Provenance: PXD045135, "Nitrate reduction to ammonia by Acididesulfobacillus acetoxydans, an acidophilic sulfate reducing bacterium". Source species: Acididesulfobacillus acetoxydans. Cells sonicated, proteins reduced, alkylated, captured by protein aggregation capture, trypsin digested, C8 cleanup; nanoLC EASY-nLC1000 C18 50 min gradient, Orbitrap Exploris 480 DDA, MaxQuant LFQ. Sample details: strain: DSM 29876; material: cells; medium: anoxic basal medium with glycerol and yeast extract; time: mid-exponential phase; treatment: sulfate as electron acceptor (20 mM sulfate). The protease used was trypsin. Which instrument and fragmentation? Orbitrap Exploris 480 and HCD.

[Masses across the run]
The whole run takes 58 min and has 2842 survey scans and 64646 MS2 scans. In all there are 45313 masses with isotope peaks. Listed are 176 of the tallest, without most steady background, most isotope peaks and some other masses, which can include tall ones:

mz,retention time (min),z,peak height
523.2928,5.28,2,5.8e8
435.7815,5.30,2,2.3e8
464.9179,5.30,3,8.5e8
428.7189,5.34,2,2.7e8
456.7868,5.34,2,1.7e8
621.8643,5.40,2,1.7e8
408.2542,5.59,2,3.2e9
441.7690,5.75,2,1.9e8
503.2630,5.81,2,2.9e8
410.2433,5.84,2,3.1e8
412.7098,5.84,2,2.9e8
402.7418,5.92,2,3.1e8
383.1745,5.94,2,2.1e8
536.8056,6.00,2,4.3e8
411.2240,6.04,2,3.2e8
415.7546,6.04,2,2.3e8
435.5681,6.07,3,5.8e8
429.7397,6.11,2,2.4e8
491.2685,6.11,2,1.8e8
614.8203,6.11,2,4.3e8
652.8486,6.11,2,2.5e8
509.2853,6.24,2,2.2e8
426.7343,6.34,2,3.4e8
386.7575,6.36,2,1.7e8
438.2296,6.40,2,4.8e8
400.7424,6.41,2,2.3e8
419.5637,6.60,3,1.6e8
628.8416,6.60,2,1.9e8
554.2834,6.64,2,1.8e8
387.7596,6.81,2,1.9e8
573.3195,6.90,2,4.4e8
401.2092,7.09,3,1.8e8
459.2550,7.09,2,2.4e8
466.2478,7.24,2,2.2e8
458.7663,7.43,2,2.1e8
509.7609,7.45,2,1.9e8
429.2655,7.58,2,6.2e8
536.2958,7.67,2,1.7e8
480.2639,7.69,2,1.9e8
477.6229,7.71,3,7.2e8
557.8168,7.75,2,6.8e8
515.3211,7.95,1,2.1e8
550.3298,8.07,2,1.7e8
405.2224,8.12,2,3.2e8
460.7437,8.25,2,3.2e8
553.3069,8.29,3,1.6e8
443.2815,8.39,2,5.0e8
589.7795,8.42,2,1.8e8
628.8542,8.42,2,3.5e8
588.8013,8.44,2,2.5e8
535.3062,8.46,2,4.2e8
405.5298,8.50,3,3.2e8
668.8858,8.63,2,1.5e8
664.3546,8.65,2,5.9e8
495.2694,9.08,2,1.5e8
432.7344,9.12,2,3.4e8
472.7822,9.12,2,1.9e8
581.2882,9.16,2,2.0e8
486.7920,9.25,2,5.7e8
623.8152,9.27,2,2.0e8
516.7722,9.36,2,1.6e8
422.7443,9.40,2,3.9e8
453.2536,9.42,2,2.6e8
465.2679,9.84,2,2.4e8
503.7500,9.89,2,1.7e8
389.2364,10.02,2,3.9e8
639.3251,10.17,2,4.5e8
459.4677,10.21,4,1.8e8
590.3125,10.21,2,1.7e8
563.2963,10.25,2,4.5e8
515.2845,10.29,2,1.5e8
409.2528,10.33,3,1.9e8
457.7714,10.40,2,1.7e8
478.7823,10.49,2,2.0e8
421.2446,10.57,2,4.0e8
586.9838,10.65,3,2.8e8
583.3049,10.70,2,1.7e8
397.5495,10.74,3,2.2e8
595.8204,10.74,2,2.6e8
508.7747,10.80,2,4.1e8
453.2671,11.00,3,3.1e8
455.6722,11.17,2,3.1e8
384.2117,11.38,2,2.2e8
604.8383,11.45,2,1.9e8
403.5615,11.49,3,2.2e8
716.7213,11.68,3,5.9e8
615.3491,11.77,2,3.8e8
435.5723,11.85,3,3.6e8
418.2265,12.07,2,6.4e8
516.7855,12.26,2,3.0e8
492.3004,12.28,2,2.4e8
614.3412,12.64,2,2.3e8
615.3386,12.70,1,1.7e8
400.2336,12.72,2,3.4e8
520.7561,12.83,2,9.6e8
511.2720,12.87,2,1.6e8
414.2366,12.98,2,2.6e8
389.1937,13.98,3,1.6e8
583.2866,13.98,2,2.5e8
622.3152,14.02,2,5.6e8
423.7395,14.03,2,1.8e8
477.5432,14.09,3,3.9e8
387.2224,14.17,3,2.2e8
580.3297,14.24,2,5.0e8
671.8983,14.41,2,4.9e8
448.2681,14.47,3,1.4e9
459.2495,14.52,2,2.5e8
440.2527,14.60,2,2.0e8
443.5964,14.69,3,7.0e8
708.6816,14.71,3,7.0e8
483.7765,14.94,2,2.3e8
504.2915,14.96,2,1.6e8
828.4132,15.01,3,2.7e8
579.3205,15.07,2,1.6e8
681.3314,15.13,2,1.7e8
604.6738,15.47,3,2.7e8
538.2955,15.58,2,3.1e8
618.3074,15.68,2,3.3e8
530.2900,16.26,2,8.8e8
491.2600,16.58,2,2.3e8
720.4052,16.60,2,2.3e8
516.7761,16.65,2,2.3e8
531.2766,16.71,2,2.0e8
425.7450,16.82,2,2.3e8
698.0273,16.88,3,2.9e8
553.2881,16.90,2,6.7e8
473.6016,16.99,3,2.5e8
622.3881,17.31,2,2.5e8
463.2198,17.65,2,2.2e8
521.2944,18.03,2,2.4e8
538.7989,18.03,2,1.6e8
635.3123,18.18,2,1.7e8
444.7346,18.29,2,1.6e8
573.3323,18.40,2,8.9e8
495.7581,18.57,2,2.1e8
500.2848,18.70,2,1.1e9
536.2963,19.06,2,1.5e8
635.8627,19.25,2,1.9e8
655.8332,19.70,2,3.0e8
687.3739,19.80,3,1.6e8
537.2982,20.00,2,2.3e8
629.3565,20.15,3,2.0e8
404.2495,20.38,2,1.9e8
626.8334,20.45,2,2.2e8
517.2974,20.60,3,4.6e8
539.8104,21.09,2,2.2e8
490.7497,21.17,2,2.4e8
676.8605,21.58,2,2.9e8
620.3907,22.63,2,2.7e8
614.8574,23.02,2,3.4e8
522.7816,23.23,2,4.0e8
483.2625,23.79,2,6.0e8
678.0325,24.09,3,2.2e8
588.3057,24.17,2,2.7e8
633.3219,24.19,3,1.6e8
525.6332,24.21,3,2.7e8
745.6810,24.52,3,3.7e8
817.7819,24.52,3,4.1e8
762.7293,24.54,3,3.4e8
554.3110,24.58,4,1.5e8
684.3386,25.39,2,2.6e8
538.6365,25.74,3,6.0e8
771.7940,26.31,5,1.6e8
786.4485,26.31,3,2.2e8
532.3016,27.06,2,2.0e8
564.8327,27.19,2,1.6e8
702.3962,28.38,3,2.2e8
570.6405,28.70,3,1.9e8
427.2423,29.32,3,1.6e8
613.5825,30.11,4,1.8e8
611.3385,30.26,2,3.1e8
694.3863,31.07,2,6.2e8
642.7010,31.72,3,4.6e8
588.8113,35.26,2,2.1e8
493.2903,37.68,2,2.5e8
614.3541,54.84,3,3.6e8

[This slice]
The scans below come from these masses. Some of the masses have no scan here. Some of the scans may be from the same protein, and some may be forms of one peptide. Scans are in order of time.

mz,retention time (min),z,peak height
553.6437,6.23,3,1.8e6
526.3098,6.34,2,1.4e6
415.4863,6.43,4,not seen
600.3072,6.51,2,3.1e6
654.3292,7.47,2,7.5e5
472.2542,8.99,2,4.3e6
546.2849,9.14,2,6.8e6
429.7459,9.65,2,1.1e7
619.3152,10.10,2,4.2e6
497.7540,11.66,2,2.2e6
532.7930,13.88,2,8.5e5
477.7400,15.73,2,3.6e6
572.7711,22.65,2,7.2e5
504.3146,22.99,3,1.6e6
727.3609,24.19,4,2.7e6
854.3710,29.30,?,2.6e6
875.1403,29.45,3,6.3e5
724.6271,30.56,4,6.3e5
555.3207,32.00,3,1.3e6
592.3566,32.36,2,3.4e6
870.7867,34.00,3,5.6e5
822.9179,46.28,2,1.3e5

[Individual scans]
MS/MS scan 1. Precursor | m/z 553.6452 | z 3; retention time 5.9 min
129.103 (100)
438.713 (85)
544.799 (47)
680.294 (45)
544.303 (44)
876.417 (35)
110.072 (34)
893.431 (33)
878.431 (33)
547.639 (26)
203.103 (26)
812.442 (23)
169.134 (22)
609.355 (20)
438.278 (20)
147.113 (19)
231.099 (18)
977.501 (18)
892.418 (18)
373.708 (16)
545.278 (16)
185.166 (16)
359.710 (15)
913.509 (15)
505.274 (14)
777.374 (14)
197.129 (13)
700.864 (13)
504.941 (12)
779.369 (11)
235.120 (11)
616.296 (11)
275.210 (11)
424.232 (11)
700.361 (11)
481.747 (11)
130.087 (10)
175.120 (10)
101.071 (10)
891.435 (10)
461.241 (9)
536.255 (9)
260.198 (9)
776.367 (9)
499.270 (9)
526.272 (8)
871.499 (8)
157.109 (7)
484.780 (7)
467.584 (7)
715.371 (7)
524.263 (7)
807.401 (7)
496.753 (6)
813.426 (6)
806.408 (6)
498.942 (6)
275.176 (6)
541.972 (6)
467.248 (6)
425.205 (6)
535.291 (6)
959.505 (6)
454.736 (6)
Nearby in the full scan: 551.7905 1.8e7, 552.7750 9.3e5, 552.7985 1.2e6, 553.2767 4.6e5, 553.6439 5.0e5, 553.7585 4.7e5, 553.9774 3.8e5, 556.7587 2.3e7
Best match: RPNLAGHTDATHKLK
Certainty: good, 90%
Lower-ranked matches: nothing close
Source protein: Uncharacterized domain UPF0066, YaeB-like domain (DEACI_1298, A0A8S0Y2D2)
Annotated peaks: 110.072: immonium H; 129.103: y1-H2O; 130.087: y1-NH3; 147.113: y1; 260.198: y2; 373.708: b7²⁺; 424.232: b8²⁺; 481.747: b9²⁺; 547.639: p-H2O³⁺; 609.355: b6; 700.361: b13²⁺; 700.864: b13²⁺ isotope; 913.509: y8

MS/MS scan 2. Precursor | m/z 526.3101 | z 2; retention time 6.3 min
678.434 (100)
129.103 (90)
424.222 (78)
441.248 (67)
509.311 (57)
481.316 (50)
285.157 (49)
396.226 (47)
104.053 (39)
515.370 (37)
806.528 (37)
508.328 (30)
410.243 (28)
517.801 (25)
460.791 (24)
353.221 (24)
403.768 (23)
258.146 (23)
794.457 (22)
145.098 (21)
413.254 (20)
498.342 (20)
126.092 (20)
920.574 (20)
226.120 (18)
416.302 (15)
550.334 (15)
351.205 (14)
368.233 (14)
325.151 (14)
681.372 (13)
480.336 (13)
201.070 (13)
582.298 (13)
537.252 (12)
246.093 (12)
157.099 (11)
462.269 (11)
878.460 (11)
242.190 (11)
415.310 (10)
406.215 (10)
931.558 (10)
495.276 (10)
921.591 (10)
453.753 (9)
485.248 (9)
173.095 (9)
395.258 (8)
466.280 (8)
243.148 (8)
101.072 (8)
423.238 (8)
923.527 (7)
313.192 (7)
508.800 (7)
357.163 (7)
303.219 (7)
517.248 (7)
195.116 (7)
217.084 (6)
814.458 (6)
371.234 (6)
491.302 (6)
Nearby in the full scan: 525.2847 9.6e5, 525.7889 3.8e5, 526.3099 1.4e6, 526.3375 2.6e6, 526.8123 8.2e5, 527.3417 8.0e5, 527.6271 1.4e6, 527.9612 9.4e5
Best match: MNKYVIRK
Certainty: firm, 99%
Lower-ranked matches: nothing close
Source protein: Phosphoglucomutase (DEACI_2489, A0A8S0X5N7)
Annotated peaks: 104.053: immonium M; 129.103: y1-H2O; 246.093: b2; 303.219: y2; 357.163: b3-NH3; 395.258: y6-NH3²⁺; 403.768: y6²⁺; 416.302: y3; 460.791: y7²⁺; 498.342: y4-NH3; 515.370: y4; 517.801: p-NH3²⁺; 537.252: b4; 678.434: y5; 806.528: y6; 920.574: y7

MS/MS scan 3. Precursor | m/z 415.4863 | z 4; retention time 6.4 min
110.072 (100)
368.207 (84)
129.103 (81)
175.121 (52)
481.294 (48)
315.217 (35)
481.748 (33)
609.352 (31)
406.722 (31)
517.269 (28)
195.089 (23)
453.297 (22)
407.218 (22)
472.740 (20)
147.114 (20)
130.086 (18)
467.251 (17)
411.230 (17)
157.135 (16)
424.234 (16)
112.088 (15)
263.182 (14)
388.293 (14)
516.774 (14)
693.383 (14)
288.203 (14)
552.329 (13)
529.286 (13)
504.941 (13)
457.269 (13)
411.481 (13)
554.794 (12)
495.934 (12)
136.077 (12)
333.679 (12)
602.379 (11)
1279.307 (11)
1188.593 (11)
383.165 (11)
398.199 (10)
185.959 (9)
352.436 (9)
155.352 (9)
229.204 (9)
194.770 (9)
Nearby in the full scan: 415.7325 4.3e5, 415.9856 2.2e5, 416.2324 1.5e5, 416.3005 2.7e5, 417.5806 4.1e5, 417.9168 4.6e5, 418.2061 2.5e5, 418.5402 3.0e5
Same neutral mass as scan 1, in a different charge state. Shared peaks include scan 1's b6, b8²⁺, b9²⁺ and y1.
Best match: RPNLAGHTDATHKLK
Certainty: firm, 99%
Lower-ranked matches: nothing close
Source protein: Uncharacterized domain UPF0066, YaeB-like domain (DEACI_1298, A0A8S0Y2D2)
Annotated peaks: 110.072: immonium H; 112.088: immonium R-NH3; 129.103: y1-H2O; 130.086: y1-NH3; 147.114: y1; 195.089: internal-GH; 263.182: y4²⁺; 368.207: b3; 388.293: y3; 411.230: p-NH3⁴⁺; 411.481: p-NH3⁴⁺ isotope; 424.234: b8²⁺; 453.297: a4; 457.269: y8²⁺; 467.251: b13³⁺; 472.740: b9-H2O²⁺; 481.294: b4; 481.748: b9²⁺; 504.941: b14³⁺; 517.269: b10²⁺; 552.329: b5; 609.352: b6

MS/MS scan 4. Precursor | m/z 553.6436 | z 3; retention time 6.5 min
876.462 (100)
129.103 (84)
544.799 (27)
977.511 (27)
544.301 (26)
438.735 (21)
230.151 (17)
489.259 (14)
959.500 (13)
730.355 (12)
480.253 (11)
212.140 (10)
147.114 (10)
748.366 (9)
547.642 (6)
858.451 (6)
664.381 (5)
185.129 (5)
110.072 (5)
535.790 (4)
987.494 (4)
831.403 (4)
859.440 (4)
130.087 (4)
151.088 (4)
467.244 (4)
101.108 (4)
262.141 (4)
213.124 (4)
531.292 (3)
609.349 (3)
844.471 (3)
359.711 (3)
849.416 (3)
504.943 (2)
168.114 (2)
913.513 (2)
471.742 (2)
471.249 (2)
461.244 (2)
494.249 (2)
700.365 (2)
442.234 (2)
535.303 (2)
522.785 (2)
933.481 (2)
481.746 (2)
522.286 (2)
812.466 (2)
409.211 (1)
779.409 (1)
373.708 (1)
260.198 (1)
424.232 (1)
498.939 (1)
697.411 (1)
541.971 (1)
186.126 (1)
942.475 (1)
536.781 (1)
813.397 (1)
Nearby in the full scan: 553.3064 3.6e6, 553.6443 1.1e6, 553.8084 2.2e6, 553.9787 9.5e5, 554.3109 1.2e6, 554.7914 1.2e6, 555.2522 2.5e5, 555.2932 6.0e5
The same precursor as scan 1. Recurring here: scan 1's b6, b7²⁺, b8²⁺, b9²⁺, b13²⁺, y1, y2 and y8.
Best match: RPNLAGHTDATHKLK
Certainty: good, 90%
Lower-ranked matches: nothing close
Source protein: Uncharacterized domain UPF0066, YaeB-like domain (DEACI_1298, A0A8S0Y2D2)
Annotated peaks: 101.108: immonium K; 110.072: immonium H; 129.103: y1-H2O; 130.087: y1-NH3; 147.114: y1; 260.198: y2; 373.708: b7²⁺; 424.232: b8²⁺; 481.746: b9²⁺; 535.303: b5-NH3; 547.642: p-H2O³⁺; 609.349: b6; 700.365: b13²⁺; 812.466: y7; 913.513: y8

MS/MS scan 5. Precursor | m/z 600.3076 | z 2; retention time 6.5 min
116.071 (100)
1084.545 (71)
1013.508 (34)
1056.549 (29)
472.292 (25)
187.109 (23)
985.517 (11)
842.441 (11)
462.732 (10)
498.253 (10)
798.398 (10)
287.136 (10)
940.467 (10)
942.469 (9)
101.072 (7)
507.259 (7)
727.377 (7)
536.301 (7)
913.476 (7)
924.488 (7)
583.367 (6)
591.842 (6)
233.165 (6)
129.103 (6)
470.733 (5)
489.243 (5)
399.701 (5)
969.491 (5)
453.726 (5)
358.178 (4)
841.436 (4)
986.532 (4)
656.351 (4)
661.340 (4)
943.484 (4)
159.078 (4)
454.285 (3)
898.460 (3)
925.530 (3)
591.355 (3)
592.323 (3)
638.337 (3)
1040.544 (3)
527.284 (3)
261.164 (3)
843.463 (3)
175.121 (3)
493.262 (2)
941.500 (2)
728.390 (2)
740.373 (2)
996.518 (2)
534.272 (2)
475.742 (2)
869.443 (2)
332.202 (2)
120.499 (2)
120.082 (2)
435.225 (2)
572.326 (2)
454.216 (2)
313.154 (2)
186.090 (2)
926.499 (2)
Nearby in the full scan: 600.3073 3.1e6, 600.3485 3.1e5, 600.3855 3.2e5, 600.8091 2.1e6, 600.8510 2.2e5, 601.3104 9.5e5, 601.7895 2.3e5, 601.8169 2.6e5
Best match: TGQAPRETTAAP
Certainty: firm, 99%
Lower-ranked matches: nothing close
Source protein: Xanthine and CO dehydrogenases maturation factor, XdhC/CoxF (DEACI_2474, A0A8S0Y391)
Annotated peaks: 101.072: immonium Q; 116.071: y1; 159.078: b2; 186.090: internal-GQ; 187.109: y2; 287.136: b3; 358.178: b4; 462.732: b9-H2O²⁺; 498.253: b10-H2O²⁺; 507.259: b10²⁺; 727.377: y7-H2O; 740.373: b7; 842.441: y8; 913.476: y9; 942.469: b9; 985.517: a10; 1013.508: b10; 1056.549: a11; 1084.545: b11

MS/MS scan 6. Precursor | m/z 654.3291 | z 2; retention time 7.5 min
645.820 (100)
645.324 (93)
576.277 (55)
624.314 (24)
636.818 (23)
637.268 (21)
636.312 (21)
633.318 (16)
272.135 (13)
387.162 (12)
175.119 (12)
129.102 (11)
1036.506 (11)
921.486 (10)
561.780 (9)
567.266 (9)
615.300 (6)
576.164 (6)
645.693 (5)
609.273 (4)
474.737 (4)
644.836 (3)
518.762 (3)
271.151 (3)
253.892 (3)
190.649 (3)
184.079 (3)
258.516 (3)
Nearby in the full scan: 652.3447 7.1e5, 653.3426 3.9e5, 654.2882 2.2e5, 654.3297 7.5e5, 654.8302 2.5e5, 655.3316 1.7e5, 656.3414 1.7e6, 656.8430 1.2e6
Best match: RDDYELRQGR
Certainty: firm, 98%
Lower-ranked matches: nothing close
Source protein: Phosphoglucomutase (DEACI_2489, A0A8S0X5N7)
Annotated peaks: 175.119: y1; 272.135: b2; 387.162: b3; 474.737: b7²⁺; 518.762: y8²⁺; 567.266: b9²⁺; 576.277: y9²⁺; 645.324: p-H2O²⁺; 645.820: p-NH3²⁺; 921.486: y7; 1036.506: y8

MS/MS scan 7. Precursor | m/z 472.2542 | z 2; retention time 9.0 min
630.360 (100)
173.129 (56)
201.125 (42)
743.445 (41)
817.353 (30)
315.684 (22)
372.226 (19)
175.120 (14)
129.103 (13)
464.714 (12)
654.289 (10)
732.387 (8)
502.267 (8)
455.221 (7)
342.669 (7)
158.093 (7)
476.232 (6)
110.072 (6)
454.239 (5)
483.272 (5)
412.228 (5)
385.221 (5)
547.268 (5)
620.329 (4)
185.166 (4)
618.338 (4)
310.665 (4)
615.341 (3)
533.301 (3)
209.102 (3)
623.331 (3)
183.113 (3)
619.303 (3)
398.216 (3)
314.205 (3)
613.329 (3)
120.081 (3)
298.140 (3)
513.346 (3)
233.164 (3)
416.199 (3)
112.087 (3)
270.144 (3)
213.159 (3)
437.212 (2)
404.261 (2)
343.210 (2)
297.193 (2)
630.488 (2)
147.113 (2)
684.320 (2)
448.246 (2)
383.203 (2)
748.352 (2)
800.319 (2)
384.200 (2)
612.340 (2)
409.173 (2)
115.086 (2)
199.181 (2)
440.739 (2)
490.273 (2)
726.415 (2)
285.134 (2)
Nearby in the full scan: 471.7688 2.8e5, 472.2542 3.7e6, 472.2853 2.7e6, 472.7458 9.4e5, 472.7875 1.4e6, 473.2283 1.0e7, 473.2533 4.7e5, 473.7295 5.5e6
Best match: no confident match

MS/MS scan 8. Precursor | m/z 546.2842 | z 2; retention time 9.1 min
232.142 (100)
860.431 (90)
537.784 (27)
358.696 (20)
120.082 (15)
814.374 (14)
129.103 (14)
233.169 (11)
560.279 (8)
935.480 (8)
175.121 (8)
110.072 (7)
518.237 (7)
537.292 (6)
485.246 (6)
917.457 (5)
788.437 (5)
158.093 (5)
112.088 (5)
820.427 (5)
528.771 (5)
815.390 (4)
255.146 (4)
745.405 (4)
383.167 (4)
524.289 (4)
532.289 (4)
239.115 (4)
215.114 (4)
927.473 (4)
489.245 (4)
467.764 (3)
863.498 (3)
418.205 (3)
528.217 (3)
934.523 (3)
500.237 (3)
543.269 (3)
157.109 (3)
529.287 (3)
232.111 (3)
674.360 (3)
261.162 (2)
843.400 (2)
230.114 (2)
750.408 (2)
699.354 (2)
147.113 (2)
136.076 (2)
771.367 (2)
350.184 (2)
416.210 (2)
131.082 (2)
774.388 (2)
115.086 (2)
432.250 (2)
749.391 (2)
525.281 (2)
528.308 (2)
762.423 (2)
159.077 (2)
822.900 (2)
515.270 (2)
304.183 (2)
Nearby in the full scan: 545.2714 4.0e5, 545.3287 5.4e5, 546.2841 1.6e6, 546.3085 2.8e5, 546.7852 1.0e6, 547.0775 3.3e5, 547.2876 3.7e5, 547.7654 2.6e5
Best match: FLDRAAADGR
Certainty: firm, 99%
Lower-ranked matches: nothing close
Source protein: NADP-dependent oxidoreductase domain protein (DEACI_1001, A0A8S0W258)
Annotated peaks: 112.088: immonium R-NH3; 120.082: immonium F; 157.109: y1-H2O; 158.093: y1-NH3; 175.121: y1; 215.114: y2-NH3; 232.142: y2; 233.169: a2; 261.162: b2; 350.184: y7-NH3²⁺; 358.696: y7²⁺; 416.210: y8²⁺; 418.205: y4; 489.245: y5; 515.270: b4-NH3; 532.289: b4; 560.279: y6; 674.360: b6; 699.354: y7-NH3; 745.405: b7; 814.374: y8-NH3; 843.400: b8-NH3; 860.431: b8; 917.457: b9; 927.473: y9-NH3

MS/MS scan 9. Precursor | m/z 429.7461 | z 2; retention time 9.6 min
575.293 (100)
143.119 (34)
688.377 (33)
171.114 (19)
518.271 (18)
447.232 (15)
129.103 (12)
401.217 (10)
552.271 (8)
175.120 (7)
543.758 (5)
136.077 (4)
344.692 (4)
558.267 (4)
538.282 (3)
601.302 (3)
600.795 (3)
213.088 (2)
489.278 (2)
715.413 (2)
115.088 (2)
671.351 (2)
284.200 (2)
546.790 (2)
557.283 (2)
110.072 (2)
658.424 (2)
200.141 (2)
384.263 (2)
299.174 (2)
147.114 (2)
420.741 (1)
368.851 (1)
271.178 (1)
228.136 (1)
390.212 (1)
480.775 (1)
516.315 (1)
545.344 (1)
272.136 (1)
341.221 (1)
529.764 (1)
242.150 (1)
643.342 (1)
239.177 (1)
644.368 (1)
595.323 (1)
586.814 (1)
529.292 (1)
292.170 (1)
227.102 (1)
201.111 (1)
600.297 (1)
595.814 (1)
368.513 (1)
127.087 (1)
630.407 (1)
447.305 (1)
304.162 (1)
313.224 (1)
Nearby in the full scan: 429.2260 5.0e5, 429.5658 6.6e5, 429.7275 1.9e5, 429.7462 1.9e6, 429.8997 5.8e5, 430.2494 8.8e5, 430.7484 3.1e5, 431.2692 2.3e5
Best match: GIIGAGTNR
Certainty: firm, 99%
Lower-ranked matches: nothing close
Source protein: Phosphoglucomutase (DEACI_2489, A0A8S0X5N7)
Annotated peaks: 143.119: a2; 171.114: b2; 175.120: y1; 242.150: internal-IGA; 272.136: y2-NH3; 284.200: b3; 299.174: internal-IGAG; 313.224: a4; 341.221: b4; 344.692: y7²⁺; 390.212: y3; 420.741: p-H2O²⁺; 447.232: y4; 518.271: y5; 557.283: y6-H2O; 558.267: y6-NH3; 575.293: y6; 671.351: y7-NH3; 688.377: y7

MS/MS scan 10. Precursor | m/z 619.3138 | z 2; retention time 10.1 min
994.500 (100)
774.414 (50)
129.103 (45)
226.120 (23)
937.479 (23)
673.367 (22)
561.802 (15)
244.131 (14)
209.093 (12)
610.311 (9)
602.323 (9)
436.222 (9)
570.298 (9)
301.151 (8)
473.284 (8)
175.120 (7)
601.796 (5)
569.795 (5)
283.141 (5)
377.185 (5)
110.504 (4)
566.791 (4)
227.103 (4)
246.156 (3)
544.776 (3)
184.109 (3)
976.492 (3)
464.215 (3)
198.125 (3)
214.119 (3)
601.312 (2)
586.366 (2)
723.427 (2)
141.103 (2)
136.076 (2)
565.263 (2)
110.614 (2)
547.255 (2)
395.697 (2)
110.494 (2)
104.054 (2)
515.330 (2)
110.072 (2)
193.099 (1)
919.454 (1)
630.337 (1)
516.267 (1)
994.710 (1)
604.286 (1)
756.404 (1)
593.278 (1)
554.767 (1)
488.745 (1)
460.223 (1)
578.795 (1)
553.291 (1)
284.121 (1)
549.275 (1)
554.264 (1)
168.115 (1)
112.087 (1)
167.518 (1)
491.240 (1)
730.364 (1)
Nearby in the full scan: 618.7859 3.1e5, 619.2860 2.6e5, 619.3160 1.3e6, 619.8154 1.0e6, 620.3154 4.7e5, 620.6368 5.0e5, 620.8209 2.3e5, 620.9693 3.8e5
Best match: DKGYTAENIAR
Certainty: firm, 99%
Lower-ranked matches: nothing close
Source protein: Xanthine and CO dehydrogenases maturation factor, XdhC/CoxF (DEACI_2474, A0A8S0Y391)
Annotated peaks: 112.087: immonium R-NH3; 136.076: immonium Y; 175.120: y1; 226.120: b2-H2O; 227.103: b2-NH3; 244.131: b2; 246.156: y2; 283.141: b3-H2O; 301.151: b3; 436.222: a4; 464.215: b4; 473.284: y4; 488.745: y9-H2O²⁺; 547.255: b5-H2O; 553.291: y10-NH3²⁺; 561.802: y10²⁺; 565.263: b5; 602.323: y5; 610.311: p-H2O²⁺; 673.367: y6; 756.404: y7-H2O; 774.414: y7; 937.479: y8; 976.492: y9-H2O; 994.500: y9

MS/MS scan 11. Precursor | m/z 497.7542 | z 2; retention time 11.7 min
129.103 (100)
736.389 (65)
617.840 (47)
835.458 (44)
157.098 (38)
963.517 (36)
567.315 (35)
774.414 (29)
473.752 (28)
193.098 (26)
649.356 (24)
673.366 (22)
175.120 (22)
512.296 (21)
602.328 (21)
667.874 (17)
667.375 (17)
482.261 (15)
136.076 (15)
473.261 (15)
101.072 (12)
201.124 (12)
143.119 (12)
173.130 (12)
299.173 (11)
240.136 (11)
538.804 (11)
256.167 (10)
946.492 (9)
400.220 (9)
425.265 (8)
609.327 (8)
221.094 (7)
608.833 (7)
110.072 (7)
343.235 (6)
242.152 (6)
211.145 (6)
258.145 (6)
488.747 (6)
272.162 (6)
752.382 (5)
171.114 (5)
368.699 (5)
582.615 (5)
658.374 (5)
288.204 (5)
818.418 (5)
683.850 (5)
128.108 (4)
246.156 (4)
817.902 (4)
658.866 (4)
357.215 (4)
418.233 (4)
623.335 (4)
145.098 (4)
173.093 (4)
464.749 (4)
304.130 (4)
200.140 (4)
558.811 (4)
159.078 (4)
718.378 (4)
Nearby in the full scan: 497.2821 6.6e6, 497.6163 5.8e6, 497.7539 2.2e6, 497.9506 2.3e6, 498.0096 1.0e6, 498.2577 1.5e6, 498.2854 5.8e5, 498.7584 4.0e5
Against scan 10, this peptide measures about 243.12 Da lighter. The peaks in common include that scan's y1, y2, y5, y6 and y7. Shifted by that mass: scan 10's b4 to 221.094 (b2 here).
Best match: GYTAENIAR
Certainty: firm, 99%
Lower-ranked matches: nothing close
Source protein: Xanthine and CO dehydrogenases maturation factor, XdhC/CoxF (DEACI_2474, A0A8S0Y391)
Annotated peaks: 136.076: immonium Y; 175.120: y1; 193.098: a2; 221.094: b2; 246.156: y2; 304.130: b3-H2O; 488.747: p-H2O²⁺; 602.328: y5; 673.366: y6; 774.414: y7
Probable co-eluting peptide: GVVTGIQVSHSHIR, charge 3, m/z 497.28; its peaks: 157.098: b2; 256.167: b3; 288.204: y2; 357.215: b4; 425.265: y3; 512.296: y4; 649.356: y5; 736.389: y6; 835.458: y7; 963.517: y8

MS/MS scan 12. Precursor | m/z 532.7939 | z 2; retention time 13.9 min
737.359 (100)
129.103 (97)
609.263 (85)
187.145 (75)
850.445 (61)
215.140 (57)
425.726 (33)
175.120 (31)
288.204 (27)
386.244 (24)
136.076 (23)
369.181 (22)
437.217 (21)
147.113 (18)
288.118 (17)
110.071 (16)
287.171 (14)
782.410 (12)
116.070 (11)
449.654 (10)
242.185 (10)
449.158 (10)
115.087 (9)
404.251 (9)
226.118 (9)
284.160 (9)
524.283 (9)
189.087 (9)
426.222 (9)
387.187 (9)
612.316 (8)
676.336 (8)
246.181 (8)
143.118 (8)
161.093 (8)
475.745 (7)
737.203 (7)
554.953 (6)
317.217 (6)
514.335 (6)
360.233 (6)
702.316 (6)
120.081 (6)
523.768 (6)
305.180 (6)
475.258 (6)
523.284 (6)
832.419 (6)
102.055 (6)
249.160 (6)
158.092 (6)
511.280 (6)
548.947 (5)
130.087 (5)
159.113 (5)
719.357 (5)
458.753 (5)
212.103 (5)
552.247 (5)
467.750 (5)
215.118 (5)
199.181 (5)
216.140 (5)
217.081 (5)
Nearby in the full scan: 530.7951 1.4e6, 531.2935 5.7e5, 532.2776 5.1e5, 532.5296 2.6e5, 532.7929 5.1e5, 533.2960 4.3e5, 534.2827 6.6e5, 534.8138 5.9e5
Best match: TLIKGDFDR
Certainty: firm, 99%
Lower-ranked matches: nothing close
Source protein: Glutamyl-tRNA(Gln) amidotransferase subunit A (gatA, A0A8S0Y3T6)
Annotated peaks: 120.081: immonium F; 158.092: y1-NH3; 175.120: y1; 187.145: a2; 215.140: b2; 369.181: y6²⁺; 425.726: y7²⁺; 437.217: y3; 524.283: p-NH3²⁺; 552.247: y4; 609.263: y5; 719.357: y6-H2O; 737.359: y6; 850.445: y7

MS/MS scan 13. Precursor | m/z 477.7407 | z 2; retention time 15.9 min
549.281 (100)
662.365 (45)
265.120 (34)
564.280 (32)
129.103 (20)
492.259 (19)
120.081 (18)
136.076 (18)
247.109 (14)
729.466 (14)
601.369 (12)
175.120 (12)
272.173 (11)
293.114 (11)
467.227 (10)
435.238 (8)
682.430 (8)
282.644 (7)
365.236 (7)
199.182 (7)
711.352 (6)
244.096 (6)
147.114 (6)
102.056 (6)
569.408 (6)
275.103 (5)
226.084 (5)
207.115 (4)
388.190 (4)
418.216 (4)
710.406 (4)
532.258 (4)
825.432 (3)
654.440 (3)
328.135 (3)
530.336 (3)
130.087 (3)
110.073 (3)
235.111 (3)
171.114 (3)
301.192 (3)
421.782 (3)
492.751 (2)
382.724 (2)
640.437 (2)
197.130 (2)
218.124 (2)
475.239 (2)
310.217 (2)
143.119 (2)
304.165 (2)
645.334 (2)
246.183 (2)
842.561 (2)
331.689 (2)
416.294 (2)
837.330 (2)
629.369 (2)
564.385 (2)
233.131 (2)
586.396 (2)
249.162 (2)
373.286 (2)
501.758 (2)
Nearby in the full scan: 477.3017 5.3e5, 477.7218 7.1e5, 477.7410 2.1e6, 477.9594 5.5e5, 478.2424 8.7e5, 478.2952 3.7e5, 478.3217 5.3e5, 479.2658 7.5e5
Best match: EYLGGPYR
Certainty: firm, 99%
Lower-ranked matches: nothing close
Source protein: Phosphoglucomutase (DEACI_2489, A0A8S0X5N7)
Annotated peaks: 102.056: a1; 136.076: immonium Y; 143.119: internal-LG-CO; 171.114: internal-LG; 175.120: y1; 265.120: a2; 275.103: b2-H2O; 293.114: b2; 331.689: y6²⁺; 388.190: b3-H2O; 435.238: y3; 492.259: y4; 532.258: y5-NH3; 549.281: y5; 645.334: y6-NH3; 662.365: y6; 825.432: y7

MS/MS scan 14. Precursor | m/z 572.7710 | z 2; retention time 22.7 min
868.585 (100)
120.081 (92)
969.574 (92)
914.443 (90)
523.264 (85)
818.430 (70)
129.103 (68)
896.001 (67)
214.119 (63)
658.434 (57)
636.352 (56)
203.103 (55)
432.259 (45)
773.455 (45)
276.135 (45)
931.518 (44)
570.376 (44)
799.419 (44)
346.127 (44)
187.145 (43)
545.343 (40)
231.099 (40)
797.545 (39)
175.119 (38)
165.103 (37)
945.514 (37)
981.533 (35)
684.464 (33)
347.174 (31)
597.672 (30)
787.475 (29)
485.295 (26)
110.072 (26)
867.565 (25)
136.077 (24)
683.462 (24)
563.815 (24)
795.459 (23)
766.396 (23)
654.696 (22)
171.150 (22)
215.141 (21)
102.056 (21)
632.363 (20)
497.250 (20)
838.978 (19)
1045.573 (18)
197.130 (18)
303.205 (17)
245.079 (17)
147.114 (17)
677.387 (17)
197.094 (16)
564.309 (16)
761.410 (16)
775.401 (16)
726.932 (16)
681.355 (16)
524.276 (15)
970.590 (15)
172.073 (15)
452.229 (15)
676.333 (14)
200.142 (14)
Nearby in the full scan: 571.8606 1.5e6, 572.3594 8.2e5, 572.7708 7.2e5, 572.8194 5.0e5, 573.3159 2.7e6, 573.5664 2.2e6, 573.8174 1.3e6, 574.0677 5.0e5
Best match: TEDYISGRFG
Certainty: good, 90%
Lower-ranked matches: nothing close
Source protein: Phosphate import ATP-binding protein PstB (DEACI_2457, A0A8S0W3K6)
Annotated peaks: 102.056: immonium E; 120.081: immonium F; 136.077: immonium Y; 203.103: a2; 231.099: b2; 346.127: b3; 523.264: y5; 636.352: y6; 799.419: y7; 914.443: y8
Probable co-eluting peptide: VNLGETLDVGK, charge 2, m/z 572.82; its peaks: 147.114: y1; 214.119: b2; 303.205: y3; 632.363: y6; 761.410: y7; 818.430: y8; 931.518: y9

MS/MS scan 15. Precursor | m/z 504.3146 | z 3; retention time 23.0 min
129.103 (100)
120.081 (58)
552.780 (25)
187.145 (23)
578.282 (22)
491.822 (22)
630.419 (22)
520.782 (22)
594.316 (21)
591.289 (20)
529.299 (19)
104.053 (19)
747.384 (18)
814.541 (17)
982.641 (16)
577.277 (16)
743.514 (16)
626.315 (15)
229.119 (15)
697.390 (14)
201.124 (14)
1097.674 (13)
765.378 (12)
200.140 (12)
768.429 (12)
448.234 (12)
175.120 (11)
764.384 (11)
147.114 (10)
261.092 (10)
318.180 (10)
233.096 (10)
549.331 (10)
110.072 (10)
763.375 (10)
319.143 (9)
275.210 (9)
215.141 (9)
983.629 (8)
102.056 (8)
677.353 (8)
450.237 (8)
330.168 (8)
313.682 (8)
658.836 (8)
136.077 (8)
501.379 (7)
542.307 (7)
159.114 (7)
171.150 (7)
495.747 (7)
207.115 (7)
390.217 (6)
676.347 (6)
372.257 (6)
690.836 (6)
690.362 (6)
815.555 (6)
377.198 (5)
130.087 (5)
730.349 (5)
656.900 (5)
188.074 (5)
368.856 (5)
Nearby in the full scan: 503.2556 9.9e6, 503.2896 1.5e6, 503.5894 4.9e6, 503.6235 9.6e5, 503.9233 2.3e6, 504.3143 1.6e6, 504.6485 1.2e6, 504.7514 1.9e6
Best match: AKTIDPAALELLKK
Certainty: firm, 99%
Lower-ranked matches: nothing close
Source protein: Carbon monoxide dehydrogenase (DEACI_1092, A0A8S0W798)
Annotated peaks: 102.056: immonium E; 129.103: y1-H2O; 130.087: y1-NH3; 147.114: y1; 200.140: b2; 275.210: y2; 313.682: b6²⁺; 330.168: internal-TID; 372.257: y6²⁺; 491.822: y9²⁺; 501.379: y4; 529.299: b5; 549.331: y10²⁺; 630.419: y5; 697.390: b7; 743.514: y6; 768.429: b8; 814.541: y7; 982.641: y9; 1097.674: y10
Probable co-eluting peptide: MKDLNAASVEAAMR, charge 3, m/z 502.92; its peaks: 175.120: y1; 377.198: y3; 448.234: y4; 577.277: y5; 676.347: y6

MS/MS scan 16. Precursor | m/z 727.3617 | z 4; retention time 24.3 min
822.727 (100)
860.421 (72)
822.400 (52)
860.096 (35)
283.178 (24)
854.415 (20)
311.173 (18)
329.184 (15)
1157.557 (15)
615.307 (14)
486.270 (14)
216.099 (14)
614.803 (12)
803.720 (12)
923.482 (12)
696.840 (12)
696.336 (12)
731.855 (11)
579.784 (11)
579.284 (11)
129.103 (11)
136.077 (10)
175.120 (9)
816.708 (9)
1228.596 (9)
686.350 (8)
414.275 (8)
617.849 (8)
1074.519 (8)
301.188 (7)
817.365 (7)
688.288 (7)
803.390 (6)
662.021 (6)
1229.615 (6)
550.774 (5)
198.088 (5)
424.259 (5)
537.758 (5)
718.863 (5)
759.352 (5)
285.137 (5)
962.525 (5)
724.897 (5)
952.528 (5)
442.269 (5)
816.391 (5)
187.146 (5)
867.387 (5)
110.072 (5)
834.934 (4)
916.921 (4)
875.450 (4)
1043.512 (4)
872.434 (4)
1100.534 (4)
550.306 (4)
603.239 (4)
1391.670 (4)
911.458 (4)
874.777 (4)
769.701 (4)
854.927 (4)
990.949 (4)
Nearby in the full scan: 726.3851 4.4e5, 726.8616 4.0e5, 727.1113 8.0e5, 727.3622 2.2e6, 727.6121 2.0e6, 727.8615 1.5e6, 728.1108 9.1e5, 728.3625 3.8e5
Best match: GGTILGTTNRDNPFAYAGGGGDKAEPVDR
Certainty: firm, 99%
Lower-ranked matches: nothing close
Source protein: ATP-dependent 6-phosphofructokinase (pfkA, A0A8S0WH36)
Annotated peaks: 136.077: immonium Y; 175.120: y1; 198.088: b3-H2O; 216.099: b3; 301.188: a4; 311.173: b4-H2O; 329.184: b4; 414.275: a5; 424.259: b5-H2O; 442.269: b5; 486.270: y4; 550.774: y11²⁺; 579.284: y12²⁺; 579.784: y12²⁺ isotope; 614.803: y13²⁺; 615.307: y5; 686.350: y6; 696.336: y14²⁺; 696.840: y14²⁺ isotope; 731.855: y15²⁺; 769.701: y22³⁺; 803.390: y23³⁺; 803.720: y23³⁺ isotope; 822.400: y24³⁺; 822.727: y24³⁺ isotope; 860.096: y25³⁺; 911.458: y8-H2O; 1043.512: y10; 1100.534: y11; 1157.557: y12; 1228.596: y13; 1391.670: y14

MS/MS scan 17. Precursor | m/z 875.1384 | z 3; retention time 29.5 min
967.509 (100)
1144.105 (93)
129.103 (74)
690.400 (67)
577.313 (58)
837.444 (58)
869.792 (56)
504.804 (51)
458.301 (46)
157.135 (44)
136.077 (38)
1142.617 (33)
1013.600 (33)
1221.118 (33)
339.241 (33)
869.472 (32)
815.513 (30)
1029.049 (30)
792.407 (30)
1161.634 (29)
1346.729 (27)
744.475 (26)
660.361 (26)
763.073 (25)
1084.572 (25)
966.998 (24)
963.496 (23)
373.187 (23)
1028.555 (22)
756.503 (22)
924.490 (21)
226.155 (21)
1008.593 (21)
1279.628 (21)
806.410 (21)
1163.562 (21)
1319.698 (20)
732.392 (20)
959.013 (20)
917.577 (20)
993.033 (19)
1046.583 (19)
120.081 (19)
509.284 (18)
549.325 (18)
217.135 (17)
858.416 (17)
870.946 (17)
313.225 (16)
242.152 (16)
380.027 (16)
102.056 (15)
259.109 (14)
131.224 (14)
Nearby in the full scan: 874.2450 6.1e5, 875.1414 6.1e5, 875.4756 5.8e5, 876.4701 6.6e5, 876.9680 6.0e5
Best match: IPGATHIPFTLENADETAQTIVRK with an M+1 precursor
Certainty: tentative, 45%
Lower-ranked matches: IPGATHIPFTLEN[Deamidated]ADETAQTIVRK [speculative, 15%]; other [tentative, 40%]
The extra dalton could be deamidation or an isotope peak.
Source protein: Carbon monoxide dehydrogenase (DEACI_1092, A0A8S0W798), if the peptide is right
Annotated peaks for the leading candidate: 102.056: immonium E; 120.081: immonium F; 129.103: y1-H2O; 509.284: b10-H2O²⁺; 577.313: b6; 690.400: b7; 744.475: y6; 815.513: y7; 966.998: y17²⁺; 1142.617: y20²⁺

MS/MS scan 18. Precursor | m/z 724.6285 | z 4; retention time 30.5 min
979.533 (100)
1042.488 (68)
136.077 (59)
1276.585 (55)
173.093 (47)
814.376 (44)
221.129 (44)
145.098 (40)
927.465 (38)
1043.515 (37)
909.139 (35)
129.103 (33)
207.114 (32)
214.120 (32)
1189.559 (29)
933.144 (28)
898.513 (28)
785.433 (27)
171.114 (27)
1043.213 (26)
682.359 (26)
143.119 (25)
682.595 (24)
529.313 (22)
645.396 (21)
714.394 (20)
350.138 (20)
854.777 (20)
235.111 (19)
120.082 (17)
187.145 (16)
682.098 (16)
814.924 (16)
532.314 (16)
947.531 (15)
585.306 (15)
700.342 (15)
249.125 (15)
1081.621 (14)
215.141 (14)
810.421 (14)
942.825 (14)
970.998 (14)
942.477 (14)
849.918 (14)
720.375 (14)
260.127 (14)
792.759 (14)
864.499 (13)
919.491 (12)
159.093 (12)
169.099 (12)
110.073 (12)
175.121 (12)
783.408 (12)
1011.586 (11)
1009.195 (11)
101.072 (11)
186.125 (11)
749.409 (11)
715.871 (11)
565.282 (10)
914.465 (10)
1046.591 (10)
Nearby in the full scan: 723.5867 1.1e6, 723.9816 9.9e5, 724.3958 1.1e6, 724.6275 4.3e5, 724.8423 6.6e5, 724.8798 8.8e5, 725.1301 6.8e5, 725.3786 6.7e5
Best match: VAYADMSNHSRQPLQWLLANAPKER
Certainty: good, 90%
Lower-ranked matches: nothing close
Source protein: Carbon monoxide dehydrogenase (DEACI_1092, A0A8S0W798)
Annotated peaks: 101.072: immonium Q; 110.073: immonium H; 136.077: immonium Y; 143.119: a2; 159.093: immonium W; 171.114: b2; 175.121: y1; 350.138: internal-YAD; 529.313: y4; 682.098: y23⁴⁺; 714.394: y6; 720.375: p-NH3⁴⁺; 785.433: y7; 792.759: y20³⁺; 849.918: b15²⁺; 854.777: y22³⁺; 898.513: y8; 909.139: y23³⁺
Probable co-eluting peptide: TASFDLNDYGFAK, charge 2, m/z 724.84; its peaks: 173.093: b2; 260.127: b3; 585.306: y5; 814.376: y7; 927.465: y8; 1042.488: y9; 1189.559: y10

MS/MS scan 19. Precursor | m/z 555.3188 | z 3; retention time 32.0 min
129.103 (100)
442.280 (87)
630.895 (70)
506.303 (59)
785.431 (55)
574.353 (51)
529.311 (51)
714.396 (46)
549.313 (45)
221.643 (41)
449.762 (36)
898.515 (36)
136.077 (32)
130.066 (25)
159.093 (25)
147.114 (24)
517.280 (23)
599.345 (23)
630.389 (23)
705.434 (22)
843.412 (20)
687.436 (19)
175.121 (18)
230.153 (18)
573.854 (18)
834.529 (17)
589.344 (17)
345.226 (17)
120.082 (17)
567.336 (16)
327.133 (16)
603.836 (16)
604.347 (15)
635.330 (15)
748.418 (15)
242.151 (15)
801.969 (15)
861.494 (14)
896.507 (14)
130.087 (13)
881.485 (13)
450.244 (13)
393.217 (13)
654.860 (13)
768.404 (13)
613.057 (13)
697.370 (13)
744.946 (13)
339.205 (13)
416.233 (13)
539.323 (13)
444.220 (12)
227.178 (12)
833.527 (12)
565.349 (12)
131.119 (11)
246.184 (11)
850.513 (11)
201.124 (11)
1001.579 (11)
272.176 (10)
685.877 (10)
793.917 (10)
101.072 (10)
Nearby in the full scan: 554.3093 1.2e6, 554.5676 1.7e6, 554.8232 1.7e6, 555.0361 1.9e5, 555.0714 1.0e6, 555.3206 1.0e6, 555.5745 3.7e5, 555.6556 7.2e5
Compared with scan 18, this peptide measures about 1231.55 Da lighter. The peaks in common include that scan's y1, y4, y6, y7 and y8.
Best match: QPLQWLLANAPKER
Certainty: firm, 99%
Lower-ranked matches: nothing close
Source protein: Carbon monoxide dehydrogenase (DEACI_1092, A0A8S0W798)
Annotated peaks: 101.072: a1; 159.093: immonium W; 175.121: y1; 339.205: b3; 393.217: y7²⁺; 449.762: y8²⁺; 450.244: b4-NH3; 506.303: y9²⁺; 529.311: y4; 549.313: p-H2O³⁺; 599.345: y10²⁺; 635.330: b5-H2O; 654.860: y11-NH3²⁺; 697.370: y6-NH3; 714.396: y6; 748.418: b6-H2O; 768.404: y7-NH3; 785.431: y7; 861.494: b7-H2O; 881.485: y8-NH3; 898.515: y8
Probable co-eluting peptide: TKWTPNDLLEALKAKPYVK, charge 4, m/z 554.57; its peaks: 147.114: y1; 230.153: b2; 246.184: y2; 416.233: b3; 517.280: b4; 705.434: y6; 833.527: y7

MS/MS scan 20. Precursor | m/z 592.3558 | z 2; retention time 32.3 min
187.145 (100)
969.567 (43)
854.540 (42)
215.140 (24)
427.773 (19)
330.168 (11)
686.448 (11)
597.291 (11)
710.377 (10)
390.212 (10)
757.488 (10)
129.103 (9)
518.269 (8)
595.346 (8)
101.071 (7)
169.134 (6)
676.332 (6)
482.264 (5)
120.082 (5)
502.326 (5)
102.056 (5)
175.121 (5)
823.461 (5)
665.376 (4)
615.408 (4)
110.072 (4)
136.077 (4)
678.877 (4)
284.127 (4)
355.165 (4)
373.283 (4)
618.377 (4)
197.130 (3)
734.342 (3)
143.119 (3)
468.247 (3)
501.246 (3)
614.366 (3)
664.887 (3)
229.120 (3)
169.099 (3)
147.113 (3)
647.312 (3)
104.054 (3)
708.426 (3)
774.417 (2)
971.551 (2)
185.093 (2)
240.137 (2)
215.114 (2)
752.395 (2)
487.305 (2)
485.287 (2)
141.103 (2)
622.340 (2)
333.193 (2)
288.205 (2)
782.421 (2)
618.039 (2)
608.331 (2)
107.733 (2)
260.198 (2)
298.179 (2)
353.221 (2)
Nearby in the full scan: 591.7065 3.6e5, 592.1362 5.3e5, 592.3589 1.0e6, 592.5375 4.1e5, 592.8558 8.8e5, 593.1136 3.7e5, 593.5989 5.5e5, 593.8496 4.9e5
Best match: TIDPAALELLK
Certainty: firm, 99%
Lower-ranked matches: nothing close
Source protein: Carbon monoxide dehydrogenase (DEACI_1092, A0A8S0W798)
Annotated peaks: 102.056: immonium E; 129.103: y1-H2O; 141.103: internal-PA-CO; 147.113: y1; 169.099: internal-PA; 187.145: a2; 197.130: b2-H2O; 215.140: b2; 229.120: internal-ID; 240.137: internal-PAA; 260.198: y2; 284.127: internal-DPA; 330.168: b3; 353.221: internal-PAAL; 355.165: internal-DPAA; 373.283: y3; 427.773: y8²⁺; 482.264: internal-PAALE; 485.287: y9²⁺; 502.326: y4; 595.346: internal-PAALEL; 615.408: y5; 686.448: y6; 757.488: y7; 854.540: y8; 969.567: y9
Probable co-eluting peptide: PVTLVKERFPSKVGEVILGATSEQGGTR, charge 5, m/z 591.94; its peaks: 175.121: y1; 298.179: b3; 390.212: y4; 518.269: y5; 647.312: y6; 734.342: y7

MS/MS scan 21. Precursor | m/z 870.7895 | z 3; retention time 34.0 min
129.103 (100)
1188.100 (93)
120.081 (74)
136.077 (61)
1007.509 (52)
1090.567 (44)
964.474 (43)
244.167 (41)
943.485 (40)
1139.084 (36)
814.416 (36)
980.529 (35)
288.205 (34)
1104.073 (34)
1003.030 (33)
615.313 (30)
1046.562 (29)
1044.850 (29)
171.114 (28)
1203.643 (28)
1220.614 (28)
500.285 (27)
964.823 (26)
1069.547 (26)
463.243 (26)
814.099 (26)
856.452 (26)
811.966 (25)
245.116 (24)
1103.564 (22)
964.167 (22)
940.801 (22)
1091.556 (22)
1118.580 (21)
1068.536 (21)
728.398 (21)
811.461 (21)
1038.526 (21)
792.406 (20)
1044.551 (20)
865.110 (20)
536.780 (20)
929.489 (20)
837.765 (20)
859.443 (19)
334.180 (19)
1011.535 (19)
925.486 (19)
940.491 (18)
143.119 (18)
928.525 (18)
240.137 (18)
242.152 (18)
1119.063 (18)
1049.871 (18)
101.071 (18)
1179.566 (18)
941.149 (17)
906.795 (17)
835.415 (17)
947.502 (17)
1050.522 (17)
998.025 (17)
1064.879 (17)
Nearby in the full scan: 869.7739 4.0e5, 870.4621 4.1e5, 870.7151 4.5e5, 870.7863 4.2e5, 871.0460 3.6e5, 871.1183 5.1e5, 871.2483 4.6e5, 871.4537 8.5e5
Best match: VAYADMSNHSRQPLQWLLANAPK
Certainty: good, 90%
Lower-ranked matches: nothing close
Source protein: Carbon monoxide dehydrogenase (DEACI_1092, A0A8S0W798)
Annotated peaks: 101.071: immonium Q; 129.103: y1-H2O; 136.077: immonium Y; 143.119: a2; 171.114: b2; 244.167: y2; 334.180: b3; 500.285: y5; 811.461: y14²⁺; 811.966: y14²⁺ isotope; 837.765: y22³⁺; 865.110: p-NH3³⁺; 980.529: y17²⁺; 1091.556: b19²⁺; 1103.564: y19²⁺; 1104.073: y19²⁺ isotope; 1139.084: y20²⁺; 1220.614: y21²⁺

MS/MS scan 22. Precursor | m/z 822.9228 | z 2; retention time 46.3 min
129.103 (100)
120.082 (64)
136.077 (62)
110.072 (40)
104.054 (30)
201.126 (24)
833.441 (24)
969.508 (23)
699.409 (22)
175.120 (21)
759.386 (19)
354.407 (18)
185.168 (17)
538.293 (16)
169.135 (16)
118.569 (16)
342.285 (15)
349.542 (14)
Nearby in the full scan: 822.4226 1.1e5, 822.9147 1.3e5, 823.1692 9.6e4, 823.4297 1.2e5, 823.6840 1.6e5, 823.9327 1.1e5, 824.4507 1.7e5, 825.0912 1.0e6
Best match: unassigned

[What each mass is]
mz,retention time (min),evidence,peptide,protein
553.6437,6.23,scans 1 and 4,RPNLAGHTDATHKLK,"Uncharacterized domain UPF0066, YaeB-like domain (A0A8S0Y2D2)"
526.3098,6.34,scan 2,MNKYVIRK,Phosphoglucomutase (A0A8S0X5N7)
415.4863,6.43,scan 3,RPNLAGHTDATHKLK,"Uncharacterized domain UPF0066, YaeB-like domain (A0A8S0Y2D2)"
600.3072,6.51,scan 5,TGQAPRETTAAP,"Xanthine and CO dehydrogenases maturation factor, XdhC/CoxF (A0A8S0Y391)"
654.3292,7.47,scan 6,RDDYELRQGR,Phosphoglucomutase (A0A8S0X5N7)
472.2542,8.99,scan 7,unknown,-
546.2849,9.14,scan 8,FLDRAAADGR,NADP-dependent oxidoreductase domain protein (A0A8S0W258)
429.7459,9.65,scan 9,GIIGAGTNR,Phosphoglucomutase (A0A8S0X5N7)
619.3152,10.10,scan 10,DKGYTAENIAR,"Xanthine and CO dehydrogenases maturation factor, XdhC/CoxF (A0A8S0Y391)"
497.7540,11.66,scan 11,GYTAENIAR,"Xanthine and CO dehydrogenases maturation factor, XdhC/CoxF (A0A8S0Y391)"
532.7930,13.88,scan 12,TLIKGDFDR,gatA
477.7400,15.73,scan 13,EYLGGPYR,Phosphoglucomutase (A0A8S0X5N7)
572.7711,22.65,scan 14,TEDYISGRFG,Phosphate import ATP-binding protein PstB (A0A8S0W3K6)
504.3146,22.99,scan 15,AKTIDPAALELLKK,Carbon monoxide dehydrogenase (A0A8S0W798)
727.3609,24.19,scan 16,GGTILGTTNRDNPFAYAGGGGDKAEPVDR,pfkA
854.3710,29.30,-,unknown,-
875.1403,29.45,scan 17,IPGATHIPFTLENADETAQTIVRK with an M+1 precursor (only a guess),"Carbon monoxide dehydrogenase (A0A8S0W798), if the peptide is right"
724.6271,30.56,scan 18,VAYADMSNHSRQPLQWLLANAPKER,Carbon monoxide dehydrogenase (A0A8S0W798)
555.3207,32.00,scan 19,QPLQWLLANAPKER,Carbon monoxide dehydrogenase (A0A8S0W798)
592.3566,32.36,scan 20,TIDPAALELLK,Carbon monoxide dehydrogenase (A0A8S0W798)
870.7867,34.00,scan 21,VAYADMSNHSRQPLQWLLANAPK,Carbon monoxide dehydrogenase (A0A8S0W798)
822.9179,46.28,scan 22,unknown,-

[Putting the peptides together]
- Scans 2, 6, 9 and 13: 4 peptides of Phosphoglucomutase (DEACI_2489, A0A8S0X5N7). These scans cover residues 49-65, 315-322 and 497-506 of its 586 residues.
- Scans 5, 10 and 11: 3 peptides of Xanthine and CO dehydrogenases maturation factor, XdhC/CoxF (DEACI_2474, A0A8S0Y391). These scans cover residues 299-309 and 340-351 of its 351 residues.
- Scans 15, 18, 19, 20 and 21: 5 peptides of Carbon monoxide dehydrogenase (DEACI_1092, A0A8S0W798). These scans cover residues 4-17 and 146-170 of its 635 residues. Scan 17 may belong here too.